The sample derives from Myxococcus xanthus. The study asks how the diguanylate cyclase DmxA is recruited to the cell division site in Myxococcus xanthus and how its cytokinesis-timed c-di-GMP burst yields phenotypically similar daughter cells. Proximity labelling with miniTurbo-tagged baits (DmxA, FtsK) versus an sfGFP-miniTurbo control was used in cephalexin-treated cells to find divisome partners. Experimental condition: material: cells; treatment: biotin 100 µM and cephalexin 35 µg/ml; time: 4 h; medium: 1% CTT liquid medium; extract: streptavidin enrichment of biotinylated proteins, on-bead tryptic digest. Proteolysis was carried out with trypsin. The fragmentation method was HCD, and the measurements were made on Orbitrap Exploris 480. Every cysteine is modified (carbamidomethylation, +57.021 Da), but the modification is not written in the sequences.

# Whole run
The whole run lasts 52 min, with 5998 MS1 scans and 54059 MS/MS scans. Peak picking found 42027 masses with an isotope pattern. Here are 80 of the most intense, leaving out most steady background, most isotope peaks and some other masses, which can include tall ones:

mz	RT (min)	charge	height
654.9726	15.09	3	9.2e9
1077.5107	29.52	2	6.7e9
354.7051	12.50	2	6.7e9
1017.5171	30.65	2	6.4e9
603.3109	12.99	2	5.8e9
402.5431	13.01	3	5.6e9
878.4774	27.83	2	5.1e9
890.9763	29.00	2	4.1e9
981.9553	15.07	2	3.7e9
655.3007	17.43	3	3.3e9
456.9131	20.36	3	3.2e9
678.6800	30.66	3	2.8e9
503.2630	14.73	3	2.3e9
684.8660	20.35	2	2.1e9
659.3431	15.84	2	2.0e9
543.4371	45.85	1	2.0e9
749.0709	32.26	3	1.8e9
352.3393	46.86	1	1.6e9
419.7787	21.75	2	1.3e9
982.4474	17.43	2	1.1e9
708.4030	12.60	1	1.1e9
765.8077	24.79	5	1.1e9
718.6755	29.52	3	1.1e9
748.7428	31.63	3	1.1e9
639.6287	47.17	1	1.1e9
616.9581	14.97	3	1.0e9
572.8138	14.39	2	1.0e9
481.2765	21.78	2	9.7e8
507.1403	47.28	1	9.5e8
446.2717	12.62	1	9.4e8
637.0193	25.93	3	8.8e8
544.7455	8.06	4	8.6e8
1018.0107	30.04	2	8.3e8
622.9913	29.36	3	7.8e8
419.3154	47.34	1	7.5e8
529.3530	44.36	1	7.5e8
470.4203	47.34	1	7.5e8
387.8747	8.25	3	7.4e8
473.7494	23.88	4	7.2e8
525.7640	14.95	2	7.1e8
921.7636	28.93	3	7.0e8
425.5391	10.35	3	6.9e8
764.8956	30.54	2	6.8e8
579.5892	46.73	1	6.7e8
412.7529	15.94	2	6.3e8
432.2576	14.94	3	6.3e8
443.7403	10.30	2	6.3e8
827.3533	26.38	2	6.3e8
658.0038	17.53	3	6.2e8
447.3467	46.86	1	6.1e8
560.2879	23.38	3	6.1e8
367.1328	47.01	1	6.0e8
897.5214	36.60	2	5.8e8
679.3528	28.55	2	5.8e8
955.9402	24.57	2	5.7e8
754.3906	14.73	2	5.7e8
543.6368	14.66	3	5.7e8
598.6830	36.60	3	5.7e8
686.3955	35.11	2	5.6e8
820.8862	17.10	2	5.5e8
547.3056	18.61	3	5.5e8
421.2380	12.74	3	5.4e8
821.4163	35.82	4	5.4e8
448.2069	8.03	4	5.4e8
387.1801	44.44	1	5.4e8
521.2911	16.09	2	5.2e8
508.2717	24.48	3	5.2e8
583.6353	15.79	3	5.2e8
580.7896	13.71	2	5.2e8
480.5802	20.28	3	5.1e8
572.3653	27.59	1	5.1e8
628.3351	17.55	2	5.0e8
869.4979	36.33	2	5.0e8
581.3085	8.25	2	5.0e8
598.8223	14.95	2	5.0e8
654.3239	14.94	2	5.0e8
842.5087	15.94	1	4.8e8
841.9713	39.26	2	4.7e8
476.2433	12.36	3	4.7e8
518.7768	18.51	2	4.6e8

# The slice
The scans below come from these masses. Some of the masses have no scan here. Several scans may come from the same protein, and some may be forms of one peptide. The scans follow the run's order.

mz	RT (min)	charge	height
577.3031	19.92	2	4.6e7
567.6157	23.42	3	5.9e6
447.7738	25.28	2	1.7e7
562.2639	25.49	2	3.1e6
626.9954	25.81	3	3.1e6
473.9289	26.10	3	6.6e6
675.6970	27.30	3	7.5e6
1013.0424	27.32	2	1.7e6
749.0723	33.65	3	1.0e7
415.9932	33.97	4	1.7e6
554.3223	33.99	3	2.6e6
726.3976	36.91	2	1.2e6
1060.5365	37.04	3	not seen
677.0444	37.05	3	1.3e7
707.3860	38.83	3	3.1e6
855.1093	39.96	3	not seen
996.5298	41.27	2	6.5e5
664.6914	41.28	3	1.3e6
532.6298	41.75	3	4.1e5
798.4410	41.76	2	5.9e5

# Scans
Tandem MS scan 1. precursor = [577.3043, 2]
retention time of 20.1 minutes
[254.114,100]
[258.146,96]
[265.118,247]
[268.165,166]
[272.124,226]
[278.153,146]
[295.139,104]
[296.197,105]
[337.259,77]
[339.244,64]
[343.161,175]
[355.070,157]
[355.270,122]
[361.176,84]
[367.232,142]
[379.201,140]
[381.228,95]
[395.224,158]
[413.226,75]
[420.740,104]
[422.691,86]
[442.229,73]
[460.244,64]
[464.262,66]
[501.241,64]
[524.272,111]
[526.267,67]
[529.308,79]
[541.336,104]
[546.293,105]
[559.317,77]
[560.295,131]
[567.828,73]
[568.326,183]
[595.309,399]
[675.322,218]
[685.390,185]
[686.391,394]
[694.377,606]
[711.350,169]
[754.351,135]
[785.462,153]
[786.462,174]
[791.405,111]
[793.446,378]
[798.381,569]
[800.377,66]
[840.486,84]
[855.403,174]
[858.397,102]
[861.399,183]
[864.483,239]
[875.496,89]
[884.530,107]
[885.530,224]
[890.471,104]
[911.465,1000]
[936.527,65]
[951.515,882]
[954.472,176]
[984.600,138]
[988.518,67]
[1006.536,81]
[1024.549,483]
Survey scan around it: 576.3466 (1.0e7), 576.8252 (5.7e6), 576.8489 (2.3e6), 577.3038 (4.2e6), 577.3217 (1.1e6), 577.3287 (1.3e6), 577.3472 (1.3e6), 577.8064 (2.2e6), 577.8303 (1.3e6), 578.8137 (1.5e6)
Annotation:
SAV internal 258.15
b3-18 272.12
b4-18 343.16
b4 361.18
b5-18 442.23
b5 460.24
y4 524.27
y5 595.31
y6 694.38
y7 793.45
y8 864.48
y9 951.52
Call: TTSAVVAEFTK, probability 90%
Apparently also in the isolation window: KLLSGQFTMK, charge 2, m/z 576.83; its peaks: y2 278.15, b3 355.27, y3 379.20, y4 526.27, y6 711.35, y7 798.38, b8 875.50, y8 911.47, b9 1006.54, y9 1024.55

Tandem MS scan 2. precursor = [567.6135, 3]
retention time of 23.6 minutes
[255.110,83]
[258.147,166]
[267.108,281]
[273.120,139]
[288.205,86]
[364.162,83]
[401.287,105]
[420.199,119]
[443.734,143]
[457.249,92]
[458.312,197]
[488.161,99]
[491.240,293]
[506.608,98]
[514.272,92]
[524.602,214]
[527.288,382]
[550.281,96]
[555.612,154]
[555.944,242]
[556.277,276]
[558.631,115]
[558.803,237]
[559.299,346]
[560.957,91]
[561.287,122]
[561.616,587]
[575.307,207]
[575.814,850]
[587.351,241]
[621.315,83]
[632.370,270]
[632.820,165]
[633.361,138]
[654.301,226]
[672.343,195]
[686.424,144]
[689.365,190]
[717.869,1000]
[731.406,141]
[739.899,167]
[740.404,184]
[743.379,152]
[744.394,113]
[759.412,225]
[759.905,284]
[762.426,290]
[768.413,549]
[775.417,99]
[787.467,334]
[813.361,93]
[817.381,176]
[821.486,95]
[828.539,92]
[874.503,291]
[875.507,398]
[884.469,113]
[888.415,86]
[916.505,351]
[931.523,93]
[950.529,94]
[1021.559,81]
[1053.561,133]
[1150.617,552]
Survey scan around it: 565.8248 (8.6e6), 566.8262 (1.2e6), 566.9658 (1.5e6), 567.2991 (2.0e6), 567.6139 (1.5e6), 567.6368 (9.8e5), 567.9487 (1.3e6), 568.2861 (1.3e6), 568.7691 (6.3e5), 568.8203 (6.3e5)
Annotation:
y3 420.20
y4 491.24
precursor-18(3+) 561.62
b11-17(2+) 632.82
y5 654.30
y12(2+) 743.38
y6 817.38
b8 884.47
y7 888.42
Call: TNVVHVYAYYAMNR, probability 90%

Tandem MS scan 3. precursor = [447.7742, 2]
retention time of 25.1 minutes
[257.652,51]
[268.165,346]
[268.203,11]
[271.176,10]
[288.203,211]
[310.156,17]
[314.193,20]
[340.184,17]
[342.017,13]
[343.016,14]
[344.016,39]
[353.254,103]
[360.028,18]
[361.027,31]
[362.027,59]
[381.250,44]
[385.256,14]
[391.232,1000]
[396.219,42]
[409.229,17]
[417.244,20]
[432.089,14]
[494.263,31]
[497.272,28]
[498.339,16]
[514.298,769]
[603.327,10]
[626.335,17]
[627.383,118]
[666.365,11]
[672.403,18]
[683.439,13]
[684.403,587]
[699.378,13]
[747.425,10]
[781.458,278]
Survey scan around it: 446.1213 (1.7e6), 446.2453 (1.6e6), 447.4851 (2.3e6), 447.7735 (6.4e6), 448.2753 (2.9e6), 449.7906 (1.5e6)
Annotation:
y4(2+) 257.65
b3 268.17
y2-17 271.18
y2 288.20
y5(2+) 314.19
LPE internal 340.18
a4 353.25
b4 381.25
y7(2+) 391.23
y3 417.24
PGLPE internal 494.26
y4-17 497.27
y4 514.30
y5 627.38
y6 684.40
y7 781.46
Call: LPGLPELR, probability 99%

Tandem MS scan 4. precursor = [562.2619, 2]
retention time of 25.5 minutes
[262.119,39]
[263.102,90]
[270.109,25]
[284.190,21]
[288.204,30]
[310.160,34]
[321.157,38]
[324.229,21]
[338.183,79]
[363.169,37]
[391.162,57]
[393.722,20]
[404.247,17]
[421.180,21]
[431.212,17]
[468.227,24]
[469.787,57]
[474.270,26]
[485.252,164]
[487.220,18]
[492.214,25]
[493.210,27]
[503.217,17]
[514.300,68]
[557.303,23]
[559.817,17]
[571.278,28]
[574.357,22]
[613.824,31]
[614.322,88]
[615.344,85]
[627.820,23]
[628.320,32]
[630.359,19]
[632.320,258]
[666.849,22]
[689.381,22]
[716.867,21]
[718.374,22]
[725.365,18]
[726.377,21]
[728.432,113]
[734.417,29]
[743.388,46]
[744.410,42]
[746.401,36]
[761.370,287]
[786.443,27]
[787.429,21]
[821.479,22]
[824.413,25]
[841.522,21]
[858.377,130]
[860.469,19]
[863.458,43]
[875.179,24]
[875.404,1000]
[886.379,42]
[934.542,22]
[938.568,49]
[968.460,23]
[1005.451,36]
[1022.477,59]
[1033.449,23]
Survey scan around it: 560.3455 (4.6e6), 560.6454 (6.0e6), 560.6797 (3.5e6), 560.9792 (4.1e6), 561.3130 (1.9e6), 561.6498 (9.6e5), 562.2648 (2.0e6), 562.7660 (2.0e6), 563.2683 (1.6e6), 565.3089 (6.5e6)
Annotation:
FN internal 262.12
y2-17 321.16
y2 338.18
b3 363.17
FNE internal 391.16
y3-17 468.23
y3 485.25
b4 492.21
y4 632.32
y5 761.37
y6-17 858.38
y6 875.40
y7-17 1005.45
y7 1022.48
Call: TFNEFFYR, probability 99%

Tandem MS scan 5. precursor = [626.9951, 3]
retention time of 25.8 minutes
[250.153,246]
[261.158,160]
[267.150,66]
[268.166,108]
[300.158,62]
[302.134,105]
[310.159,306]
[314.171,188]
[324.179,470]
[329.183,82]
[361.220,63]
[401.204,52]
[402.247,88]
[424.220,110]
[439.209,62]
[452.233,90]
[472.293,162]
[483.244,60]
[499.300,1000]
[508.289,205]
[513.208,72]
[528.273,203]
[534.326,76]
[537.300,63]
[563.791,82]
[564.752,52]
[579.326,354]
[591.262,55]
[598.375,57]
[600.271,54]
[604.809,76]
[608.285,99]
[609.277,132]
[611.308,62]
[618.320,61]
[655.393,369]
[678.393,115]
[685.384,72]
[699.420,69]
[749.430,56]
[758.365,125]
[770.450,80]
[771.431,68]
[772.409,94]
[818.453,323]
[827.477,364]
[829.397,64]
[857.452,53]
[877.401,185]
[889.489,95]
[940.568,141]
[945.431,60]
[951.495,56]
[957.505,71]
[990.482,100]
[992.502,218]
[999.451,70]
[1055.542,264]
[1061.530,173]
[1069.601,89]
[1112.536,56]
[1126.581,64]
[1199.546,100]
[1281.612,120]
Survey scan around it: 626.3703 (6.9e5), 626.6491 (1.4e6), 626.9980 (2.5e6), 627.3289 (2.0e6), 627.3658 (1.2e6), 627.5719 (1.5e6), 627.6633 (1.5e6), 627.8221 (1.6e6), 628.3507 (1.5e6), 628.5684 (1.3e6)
Annotation:
y5(2+) 250.15
PGL internal 268.17
DLA internal 300.16
y4 402.25
b8(2+) 439.21
y5 499.30
y6 598.38
y7 655.39
y8 818.45
y17-18(2+) 857.45
b8 877.40
y9 889.49
b9 990.48
b10 1061.53
b12 1281.61
Call: FKGSNEVDLAYGVPGLGR, probability 90%
Apparently also in the isolation window: VALSGDLKDGYYVAPTVFQGHNR, charge 4, m/z 627.57; its peaks: y4 483.24, y6 758.37, y9 1055.54, y10 1126.58

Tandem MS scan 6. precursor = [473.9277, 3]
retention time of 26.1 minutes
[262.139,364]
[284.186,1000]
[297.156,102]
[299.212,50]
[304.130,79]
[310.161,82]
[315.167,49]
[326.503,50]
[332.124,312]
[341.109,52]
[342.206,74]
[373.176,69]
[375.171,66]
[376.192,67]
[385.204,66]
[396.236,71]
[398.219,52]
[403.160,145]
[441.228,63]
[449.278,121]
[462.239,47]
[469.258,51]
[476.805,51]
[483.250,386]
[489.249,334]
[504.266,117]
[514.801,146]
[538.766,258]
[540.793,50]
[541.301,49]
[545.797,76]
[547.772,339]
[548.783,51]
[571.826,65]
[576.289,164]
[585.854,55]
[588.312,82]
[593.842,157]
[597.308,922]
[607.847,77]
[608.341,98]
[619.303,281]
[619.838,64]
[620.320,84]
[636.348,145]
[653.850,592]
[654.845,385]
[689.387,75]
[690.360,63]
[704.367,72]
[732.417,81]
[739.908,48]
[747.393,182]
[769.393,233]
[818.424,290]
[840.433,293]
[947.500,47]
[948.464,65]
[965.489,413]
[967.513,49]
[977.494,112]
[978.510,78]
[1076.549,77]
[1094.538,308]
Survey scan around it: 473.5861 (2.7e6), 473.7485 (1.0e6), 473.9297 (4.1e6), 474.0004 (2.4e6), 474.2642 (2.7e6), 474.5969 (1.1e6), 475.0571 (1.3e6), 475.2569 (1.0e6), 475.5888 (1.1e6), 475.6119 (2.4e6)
Annotation:
y2 262.14
AKD internal 315.17
y3-18 373.18
y8(2+) 483.25
y4 504.27
y9-18(2+) 538.77
y9(2+) 547.77
y10(2+) 597.31
y11(2+) 653.85
y6 747.39
y7 818.42
y8-17 948.46
y8 965.49
y9 1094.54
Call: ILVEFAKDIEDK, probability 99%

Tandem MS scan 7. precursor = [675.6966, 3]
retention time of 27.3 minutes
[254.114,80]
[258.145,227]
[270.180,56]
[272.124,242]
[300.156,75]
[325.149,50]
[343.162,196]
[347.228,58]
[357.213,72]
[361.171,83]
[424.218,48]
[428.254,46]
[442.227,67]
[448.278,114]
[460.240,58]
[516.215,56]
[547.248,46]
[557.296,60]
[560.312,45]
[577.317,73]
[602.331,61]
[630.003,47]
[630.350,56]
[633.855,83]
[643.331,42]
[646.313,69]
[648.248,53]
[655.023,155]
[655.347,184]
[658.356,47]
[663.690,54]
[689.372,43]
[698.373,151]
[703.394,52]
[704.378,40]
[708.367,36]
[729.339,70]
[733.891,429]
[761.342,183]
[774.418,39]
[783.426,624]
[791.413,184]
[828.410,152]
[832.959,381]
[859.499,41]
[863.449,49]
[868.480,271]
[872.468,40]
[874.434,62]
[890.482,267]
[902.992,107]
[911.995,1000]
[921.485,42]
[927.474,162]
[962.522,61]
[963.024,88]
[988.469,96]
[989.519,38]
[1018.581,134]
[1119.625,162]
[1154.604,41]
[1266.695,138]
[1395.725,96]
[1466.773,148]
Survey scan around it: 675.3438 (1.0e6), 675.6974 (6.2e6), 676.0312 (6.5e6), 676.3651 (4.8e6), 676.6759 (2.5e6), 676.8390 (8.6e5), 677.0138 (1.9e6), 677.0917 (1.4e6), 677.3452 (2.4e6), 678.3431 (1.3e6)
Against scan 1, this peptide measures about 871.47 Da heavier. Recurring here: that scan's b4 and b5. Moved by the same mass: that scan's y4 to 1395.73 (y12 here), y5 to 1466.77 (y13 here).
Annotation:
SAV internal 258.15
AVV internal 270.18
b3-18 272.12
VAE internal 300.16
b4-18 343.16
y3 347.23
SAVV internal 357.21
b4 361.17
b5-18 442.23
y4 448.28
b5 460.24
y10(2+) 560.31
y5 577.32
b7 630.35
y11(2+) 633.86
y12-18(2+) 689.37
y12(2+) 698.37
y13(2+) 733.89
y14-18(2+) 774.42
y14(2+) 783.43
y7 791.41
y15(2+) 832.96
y16(2+) 868.48
y8-18 872.47
y8 890.48
y17-18(2+) 902.99
y17(2+) 912.00
y18(2+) 962.52
y18(2+)+i 963.02
y9 1018.58
y10 1119.63
y11 1266.70
y12 1395.73
y13 1466.77
Call: TTSAVVAEFTKVDVETVTK, probability 99%

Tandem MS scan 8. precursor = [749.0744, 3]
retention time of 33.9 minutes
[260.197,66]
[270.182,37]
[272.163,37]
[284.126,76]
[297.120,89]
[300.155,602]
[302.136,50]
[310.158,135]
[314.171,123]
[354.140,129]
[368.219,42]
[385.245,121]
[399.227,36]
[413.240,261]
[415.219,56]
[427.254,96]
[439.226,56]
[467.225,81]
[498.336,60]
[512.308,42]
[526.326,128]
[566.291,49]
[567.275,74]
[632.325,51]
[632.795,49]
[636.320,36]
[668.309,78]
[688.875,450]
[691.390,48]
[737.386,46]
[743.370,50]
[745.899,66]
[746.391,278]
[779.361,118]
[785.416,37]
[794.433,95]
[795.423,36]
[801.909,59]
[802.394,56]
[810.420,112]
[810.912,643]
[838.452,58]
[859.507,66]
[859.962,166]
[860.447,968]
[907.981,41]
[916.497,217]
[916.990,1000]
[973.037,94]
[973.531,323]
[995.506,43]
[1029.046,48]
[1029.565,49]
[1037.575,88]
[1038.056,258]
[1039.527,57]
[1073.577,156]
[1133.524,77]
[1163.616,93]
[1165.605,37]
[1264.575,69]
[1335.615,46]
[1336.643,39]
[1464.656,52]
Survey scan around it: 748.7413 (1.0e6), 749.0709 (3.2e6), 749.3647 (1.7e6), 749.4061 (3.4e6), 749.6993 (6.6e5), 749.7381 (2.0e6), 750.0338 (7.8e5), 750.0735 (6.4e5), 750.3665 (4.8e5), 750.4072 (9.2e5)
Annotation: no assignments
Call: none found
A peptide near this m/z would explain some peaks: VAEILVENGRPVEFGQALFR, charge 3, m/z 748.74; its peaks: b3 300.16, b4 413.24, b5 526.33, y6 691.39, y7 838.45, y10 1163.62

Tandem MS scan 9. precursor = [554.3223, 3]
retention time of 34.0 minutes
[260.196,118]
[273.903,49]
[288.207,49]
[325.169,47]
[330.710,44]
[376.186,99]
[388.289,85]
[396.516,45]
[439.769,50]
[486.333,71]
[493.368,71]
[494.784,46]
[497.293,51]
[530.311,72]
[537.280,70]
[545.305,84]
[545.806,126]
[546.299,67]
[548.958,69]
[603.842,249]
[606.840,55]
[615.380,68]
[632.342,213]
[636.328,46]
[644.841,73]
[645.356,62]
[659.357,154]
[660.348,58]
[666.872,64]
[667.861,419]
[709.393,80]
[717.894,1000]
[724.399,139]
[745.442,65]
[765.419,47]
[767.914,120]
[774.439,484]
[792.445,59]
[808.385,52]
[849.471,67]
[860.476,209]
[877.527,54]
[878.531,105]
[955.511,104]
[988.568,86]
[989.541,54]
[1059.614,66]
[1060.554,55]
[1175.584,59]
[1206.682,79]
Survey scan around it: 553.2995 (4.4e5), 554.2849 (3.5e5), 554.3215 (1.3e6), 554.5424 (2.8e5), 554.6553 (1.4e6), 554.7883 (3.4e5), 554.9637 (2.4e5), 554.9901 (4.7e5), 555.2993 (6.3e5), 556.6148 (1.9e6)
Compared with scan 6, the neutral mass is about 241.18 Da heavier. Moved by the same mass, divided by the ion's charge: scan 6's y4 to 745.44 (y6 here), y6 to 988.57 (y8 here), y7 to 1059.61 (y9 here), y8 to 1206.68 (y10 here), y8(2+) to 603.84 (y10(2+) here).
Annotation:
y2 260.20
VEF internal 376.19
y3 388.29
y8(2+) 494.78
y9(2+) 530.31
y10(2+) 603.84
y11-18(2+) 659.36
y12-17(2+) 709.39
y12(2+) 717.89
y6 745.44
y13-18(2+) 765.42
y13(2+) 774.44
y7 860.48
y8 988.57
y9 1059.61
y10 1206.68
Call: ILVEFAKDIEDKIK, probability 99%

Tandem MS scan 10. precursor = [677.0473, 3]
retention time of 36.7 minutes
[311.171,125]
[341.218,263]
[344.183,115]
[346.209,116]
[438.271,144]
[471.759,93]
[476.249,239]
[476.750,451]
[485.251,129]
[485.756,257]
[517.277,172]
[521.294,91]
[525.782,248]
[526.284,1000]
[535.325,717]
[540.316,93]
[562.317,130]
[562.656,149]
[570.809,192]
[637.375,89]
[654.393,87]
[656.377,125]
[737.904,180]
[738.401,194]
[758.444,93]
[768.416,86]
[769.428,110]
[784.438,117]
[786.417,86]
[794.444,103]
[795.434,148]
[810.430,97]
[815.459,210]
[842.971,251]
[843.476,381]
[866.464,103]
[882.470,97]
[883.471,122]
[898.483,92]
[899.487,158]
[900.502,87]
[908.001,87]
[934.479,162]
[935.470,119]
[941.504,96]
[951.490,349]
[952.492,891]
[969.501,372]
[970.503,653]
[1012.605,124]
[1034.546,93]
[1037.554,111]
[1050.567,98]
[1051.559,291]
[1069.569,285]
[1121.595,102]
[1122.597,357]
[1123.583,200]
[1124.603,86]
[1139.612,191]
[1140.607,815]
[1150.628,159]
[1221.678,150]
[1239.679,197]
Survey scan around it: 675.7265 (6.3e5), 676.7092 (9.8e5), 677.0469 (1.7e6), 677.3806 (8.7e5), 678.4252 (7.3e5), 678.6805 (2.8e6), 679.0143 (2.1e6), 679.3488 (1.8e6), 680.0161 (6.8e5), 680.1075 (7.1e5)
Annotation:
y3 341.22
b3 344.18
y4 438.27
y5 535.33
y15(3+) 562.32
y15(3+)+i 562.66
y12(2+) 656.38
y13(2+) 737.90
b13-18(2+) 738.40
y14(2+) 794.44
y15(2+) 842.97
y15(2+)+i 843.48
y8-17 882.47
y8-17+i 883.47
y16-18(2+) 898.48
b17(2+) 941.50
y9 1012.61
Call: TLEPLYDAIINHIPPPPK picked at isotope +1, probability 90%

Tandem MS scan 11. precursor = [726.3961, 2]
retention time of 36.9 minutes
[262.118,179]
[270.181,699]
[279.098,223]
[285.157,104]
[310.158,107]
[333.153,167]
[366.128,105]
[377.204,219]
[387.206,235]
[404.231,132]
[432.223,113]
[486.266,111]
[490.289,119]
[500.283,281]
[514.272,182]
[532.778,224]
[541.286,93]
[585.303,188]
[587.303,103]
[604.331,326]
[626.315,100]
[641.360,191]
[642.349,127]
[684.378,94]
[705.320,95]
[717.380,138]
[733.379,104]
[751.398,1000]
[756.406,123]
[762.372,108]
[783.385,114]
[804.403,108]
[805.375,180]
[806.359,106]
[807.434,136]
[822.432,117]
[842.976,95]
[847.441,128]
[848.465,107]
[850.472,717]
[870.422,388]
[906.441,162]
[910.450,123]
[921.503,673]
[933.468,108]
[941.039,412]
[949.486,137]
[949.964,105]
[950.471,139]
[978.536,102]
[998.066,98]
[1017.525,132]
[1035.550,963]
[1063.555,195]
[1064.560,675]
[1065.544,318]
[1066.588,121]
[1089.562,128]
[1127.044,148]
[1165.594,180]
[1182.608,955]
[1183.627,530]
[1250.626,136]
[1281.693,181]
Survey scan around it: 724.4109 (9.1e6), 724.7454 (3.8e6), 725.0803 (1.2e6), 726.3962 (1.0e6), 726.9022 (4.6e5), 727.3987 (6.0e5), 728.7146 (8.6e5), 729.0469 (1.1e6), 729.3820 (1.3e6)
Annotation:
FN internal 262.12
b3 270.18
NAV internal 285.16
y3 377.20
VFNA internal 432.22
y4 490.29
b5-17 514.27
b6-17 585.30
y5-17 587.30
y5 604.33
b7-17 684.38
y6-18 733.38
y6 751.40
b8 848.47
y7 850.47
y8 921.50
y9-18 1017.53
y9 1035.55
y10-17 1165.59
y10 1182.61
y11 1281.69
Call: GLVFNAVFNLTEK, probability 99%

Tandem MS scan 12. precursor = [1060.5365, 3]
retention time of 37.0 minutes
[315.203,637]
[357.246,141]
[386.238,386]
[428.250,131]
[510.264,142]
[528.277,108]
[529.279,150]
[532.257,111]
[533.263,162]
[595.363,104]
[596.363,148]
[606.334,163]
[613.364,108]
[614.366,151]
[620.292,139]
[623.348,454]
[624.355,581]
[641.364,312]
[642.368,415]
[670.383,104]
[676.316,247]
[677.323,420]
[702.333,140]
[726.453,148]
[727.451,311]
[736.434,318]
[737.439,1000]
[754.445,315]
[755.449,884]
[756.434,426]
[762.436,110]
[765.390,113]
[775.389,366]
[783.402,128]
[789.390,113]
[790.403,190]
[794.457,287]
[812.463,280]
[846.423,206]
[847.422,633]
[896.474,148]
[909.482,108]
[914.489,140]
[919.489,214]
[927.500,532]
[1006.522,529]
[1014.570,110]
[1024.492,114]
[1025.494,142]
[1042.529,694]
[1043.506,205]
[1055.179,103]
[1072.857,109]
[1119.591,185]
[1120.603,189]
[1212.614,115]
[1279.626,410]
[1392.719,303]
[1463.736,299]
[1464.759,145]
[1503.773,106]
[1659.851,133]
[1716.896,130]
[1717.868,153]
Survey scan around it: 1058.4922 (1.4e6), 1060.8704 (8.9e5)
Annotation:
y3 315.20
y4 386.24
b8 702.33
y8 756.43
b9-18 783.40
b10-18 896.47
y18(2+) 909.48
b10 914.49
y9 919.49
y10 1006.52
y11 1119.59
y11+i 1120.60
y12 1279.63
y13 1392.72
y14 1463.74
y16 1659.85
y17 1716.90
Call: AAQGTSVSVIADDFTGPVALCISYGDVVAPAK, probability 90%

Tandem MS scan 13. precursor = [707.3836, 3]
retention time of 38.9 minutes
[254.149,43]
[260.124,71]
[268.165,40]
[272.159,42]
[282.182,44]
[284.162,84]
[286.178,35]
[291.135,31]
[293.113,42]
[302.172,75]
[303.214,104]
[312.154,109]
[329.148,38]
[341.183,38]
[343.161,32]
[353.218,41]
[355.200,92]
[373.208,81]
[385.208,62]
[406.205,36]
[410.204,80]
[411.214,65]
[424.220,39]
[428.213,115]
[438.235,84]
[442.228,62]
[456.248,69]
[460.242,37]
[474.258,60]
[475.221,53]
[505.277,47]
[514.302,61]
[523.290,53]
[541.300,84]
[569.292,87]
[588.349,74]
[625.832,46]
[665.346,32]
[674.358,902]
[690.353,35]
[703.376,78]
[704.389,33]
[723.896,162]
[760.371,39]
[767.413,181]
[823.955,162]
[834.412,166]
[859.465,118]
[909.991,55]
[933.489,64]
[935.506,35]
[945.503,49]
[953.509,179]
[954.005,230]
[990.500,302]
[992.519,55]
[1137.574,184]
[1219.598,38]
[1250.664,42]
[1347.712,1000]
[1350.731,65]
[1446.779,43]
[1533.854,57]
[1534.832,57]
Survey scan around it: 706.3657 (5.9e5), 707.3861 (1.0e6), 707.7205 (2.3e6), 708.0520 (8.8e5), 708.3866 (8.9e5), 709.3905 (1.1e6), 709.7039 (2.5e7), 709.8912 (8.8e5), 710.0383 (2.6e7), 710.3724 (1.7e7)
Annotation:
ALS-18 internal 254.15
STA internal 260.12
TAL-18 internal 268.17
ALS internal 272.16
b3-18 284.16
TAL internal 286.18
b3 302.17
y2 303.21
LSTA internal 373.21
b4-18 385.21
b5-18 456.25
b5 474.26
PLFGV internal 514.30
y10(2+) 569.29
y5 588.35
y11(2+) 625.83
y12-18(2+) 665.35
y12(2+) 674.36
y6 703.38
y13(2+) 723.90
y14(2+) 767.41
y15(2+) 823.96
y7 834.41
y16(2+) 859.47
y17(2+) 909.99
y8 933.49
y18(2+) 953.51
y18(2+)+i 954.01
y9 990.50
y10 1137.57
y11 1250.66
y12 1347.71
y13 1446.78
Call: TLSTALSVPLFGVMDAVDRK, probability 99%

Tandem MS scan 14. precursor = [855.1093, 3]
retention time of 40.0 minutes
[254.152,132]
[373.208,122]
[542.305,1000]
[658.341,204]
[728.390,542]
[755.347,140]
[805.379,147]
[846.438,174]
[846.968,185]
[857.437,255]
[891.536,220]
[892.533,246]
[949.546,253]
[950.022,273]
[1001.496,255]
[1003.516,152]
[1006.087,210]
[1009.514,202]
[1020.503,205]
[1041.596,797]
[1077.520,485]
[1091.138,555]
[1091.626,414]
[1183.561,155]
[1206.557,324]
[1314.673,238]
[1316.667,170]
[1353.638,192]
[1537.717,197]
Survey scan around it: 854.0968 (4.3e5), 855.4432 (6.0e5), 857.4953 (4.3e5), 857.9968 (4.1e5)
Annotation:
b3-18 254.15
b4 373.21
y5 542.31
y6 728.39
y7 857.44
y8 1020.50
y9 1077.52
y10 1206.56
y11 1353.64
y13 1537.72
Call: ASITLTPQTLALFEGYEWPGNVR, probability 90%

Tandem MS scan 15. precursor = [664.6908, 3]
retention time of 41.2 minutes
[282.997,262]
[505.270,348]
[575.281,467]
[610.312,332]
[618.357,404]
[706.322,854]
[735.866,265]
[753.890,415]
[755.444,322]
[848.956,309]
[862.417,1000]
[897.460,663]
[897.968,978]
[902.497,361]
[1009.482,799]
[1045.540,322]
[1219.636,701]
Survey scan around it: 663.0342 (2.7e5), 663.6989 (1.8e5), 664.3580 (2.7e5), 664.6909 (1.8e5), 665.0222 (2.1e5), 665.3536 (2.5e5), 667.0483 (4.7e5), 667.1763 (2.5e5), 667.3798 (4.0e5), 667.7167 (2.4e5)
Against scan 13, the neutral mass is about 128.08 Da lighter. Shifted by that mass, divided by the ion's charge: that scan's y7 to 706.32 (y6 here), y9 to 862.42 (y8 here), y10 to 1009.48 (y9 here), y12(2+) to 610.31 (y11(2+) here).
Annotation:
y5 575.28
y11(2+) 610.31
y6 706.32
y8 862.42
y9 1009.48
Call: TLSTALSVPLFGVMDAVDR, probability 90%

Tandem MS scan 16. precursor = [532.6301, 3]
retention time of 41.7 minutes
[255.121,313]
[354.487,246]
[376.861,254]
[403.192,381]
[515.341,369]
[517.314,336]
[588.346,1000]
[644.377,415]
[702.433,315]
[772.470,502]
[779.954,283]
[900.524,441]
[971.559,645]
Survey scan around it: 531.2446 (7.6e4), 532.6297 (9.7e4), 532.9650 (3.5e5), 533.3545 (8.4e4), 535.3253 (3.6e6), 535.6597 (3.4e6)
Annotation:
y4 517.31
y5 588.35
y7 772.47
y8 900.52
y9 971.56
Call: DDLPALAQALAQTLR, probability 90%

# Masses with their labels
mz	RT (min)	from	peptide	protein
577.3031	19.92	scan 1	TTSAVVAEFTK	rplJ
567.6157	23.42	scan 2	TNVVHVYAYYAMNR	HAD family hydrolase (A0A4Y6B0A4)
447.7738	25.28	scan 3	LPGLPELR	rplJ
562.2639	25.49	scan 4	TFNEFFYR	HAD family hydrolase (A0A4Y6B0A4)
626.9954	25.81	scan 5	FKGSNEVDLAYGVPGLGR	Type IV pilus twitching motility protein PilT (A0A7Y4IH26)
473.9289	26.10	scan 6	ILVEFAKDIEDK	rplJ
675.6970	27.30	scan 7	TTSAVVAEFTKVDVETVTK	rplJ
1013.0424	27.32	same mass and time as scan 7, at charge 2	TTSAVVAEFTKVDVETVTK	rplJ
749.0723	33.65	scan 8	unknown	-
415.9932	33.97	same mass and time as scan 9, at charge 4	ILVEFAKDIEDKIK	rplJ
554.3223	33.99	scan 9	ILVEFAKDIEDKIK	rplJ
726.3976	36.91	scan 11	GLVFNAVFNLTEK	TIGR02265 family protein (Q1D056)
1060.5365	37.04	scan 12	AAQGTSVSVIADDFTGPVALCISYGDVVAPAK	rplJ
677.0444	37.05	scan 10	TLEPLYDAIINHIPPPPK picked at isotope +1	typA
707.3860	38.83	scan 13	TLSTALSVPLFGVMDAVDRK	HAD family hydrolase (A0A4Y6B0A4)
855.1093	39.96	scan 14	ASITLTPQTLALFEGYEWPGNVR	AAA family ATPase (A0AAE6G3B3)
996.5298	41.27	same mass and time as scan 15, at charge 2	TLSTALSVPLFGVMDAVDR	HAD family hydrolase (A0A4Y6B0A4)
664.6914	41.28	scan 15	TLSTALSVPLFGVMDAVDR	HAD family hydrolase (A0A4Y6B0A4)
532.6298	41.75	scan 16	DDLPALAQALAQTLR	AAA family ATPase (A0AAE6G3B3)
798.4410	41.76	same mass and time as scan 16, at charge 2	DDLPALAQALAQTLR	AAA family ATPase (A0AAE6G3B3)

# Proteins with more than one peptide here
- Scans 1, 3, 6, 7, 9 and 12: 6 peptides of Large ribosomal subunit protein uL10 (rplJ, Q1D7U5). These scans cover residues 20-38, 61-106 and 128-135 of its 173 residues.
- Scans 2, 4, 13 and 15: 4 peptides of HAD family hydrolase (BHS09_07560, A0A4Y6B0A4). These scans cover residues 17-30 and 40-67 of its 221 residues.
- Scans 14 and 16: 2 peptides of AAA family ATPase (BHS09_24590, A0AAE6G3B3). These scans cover residues 310-347 of its 459 residues.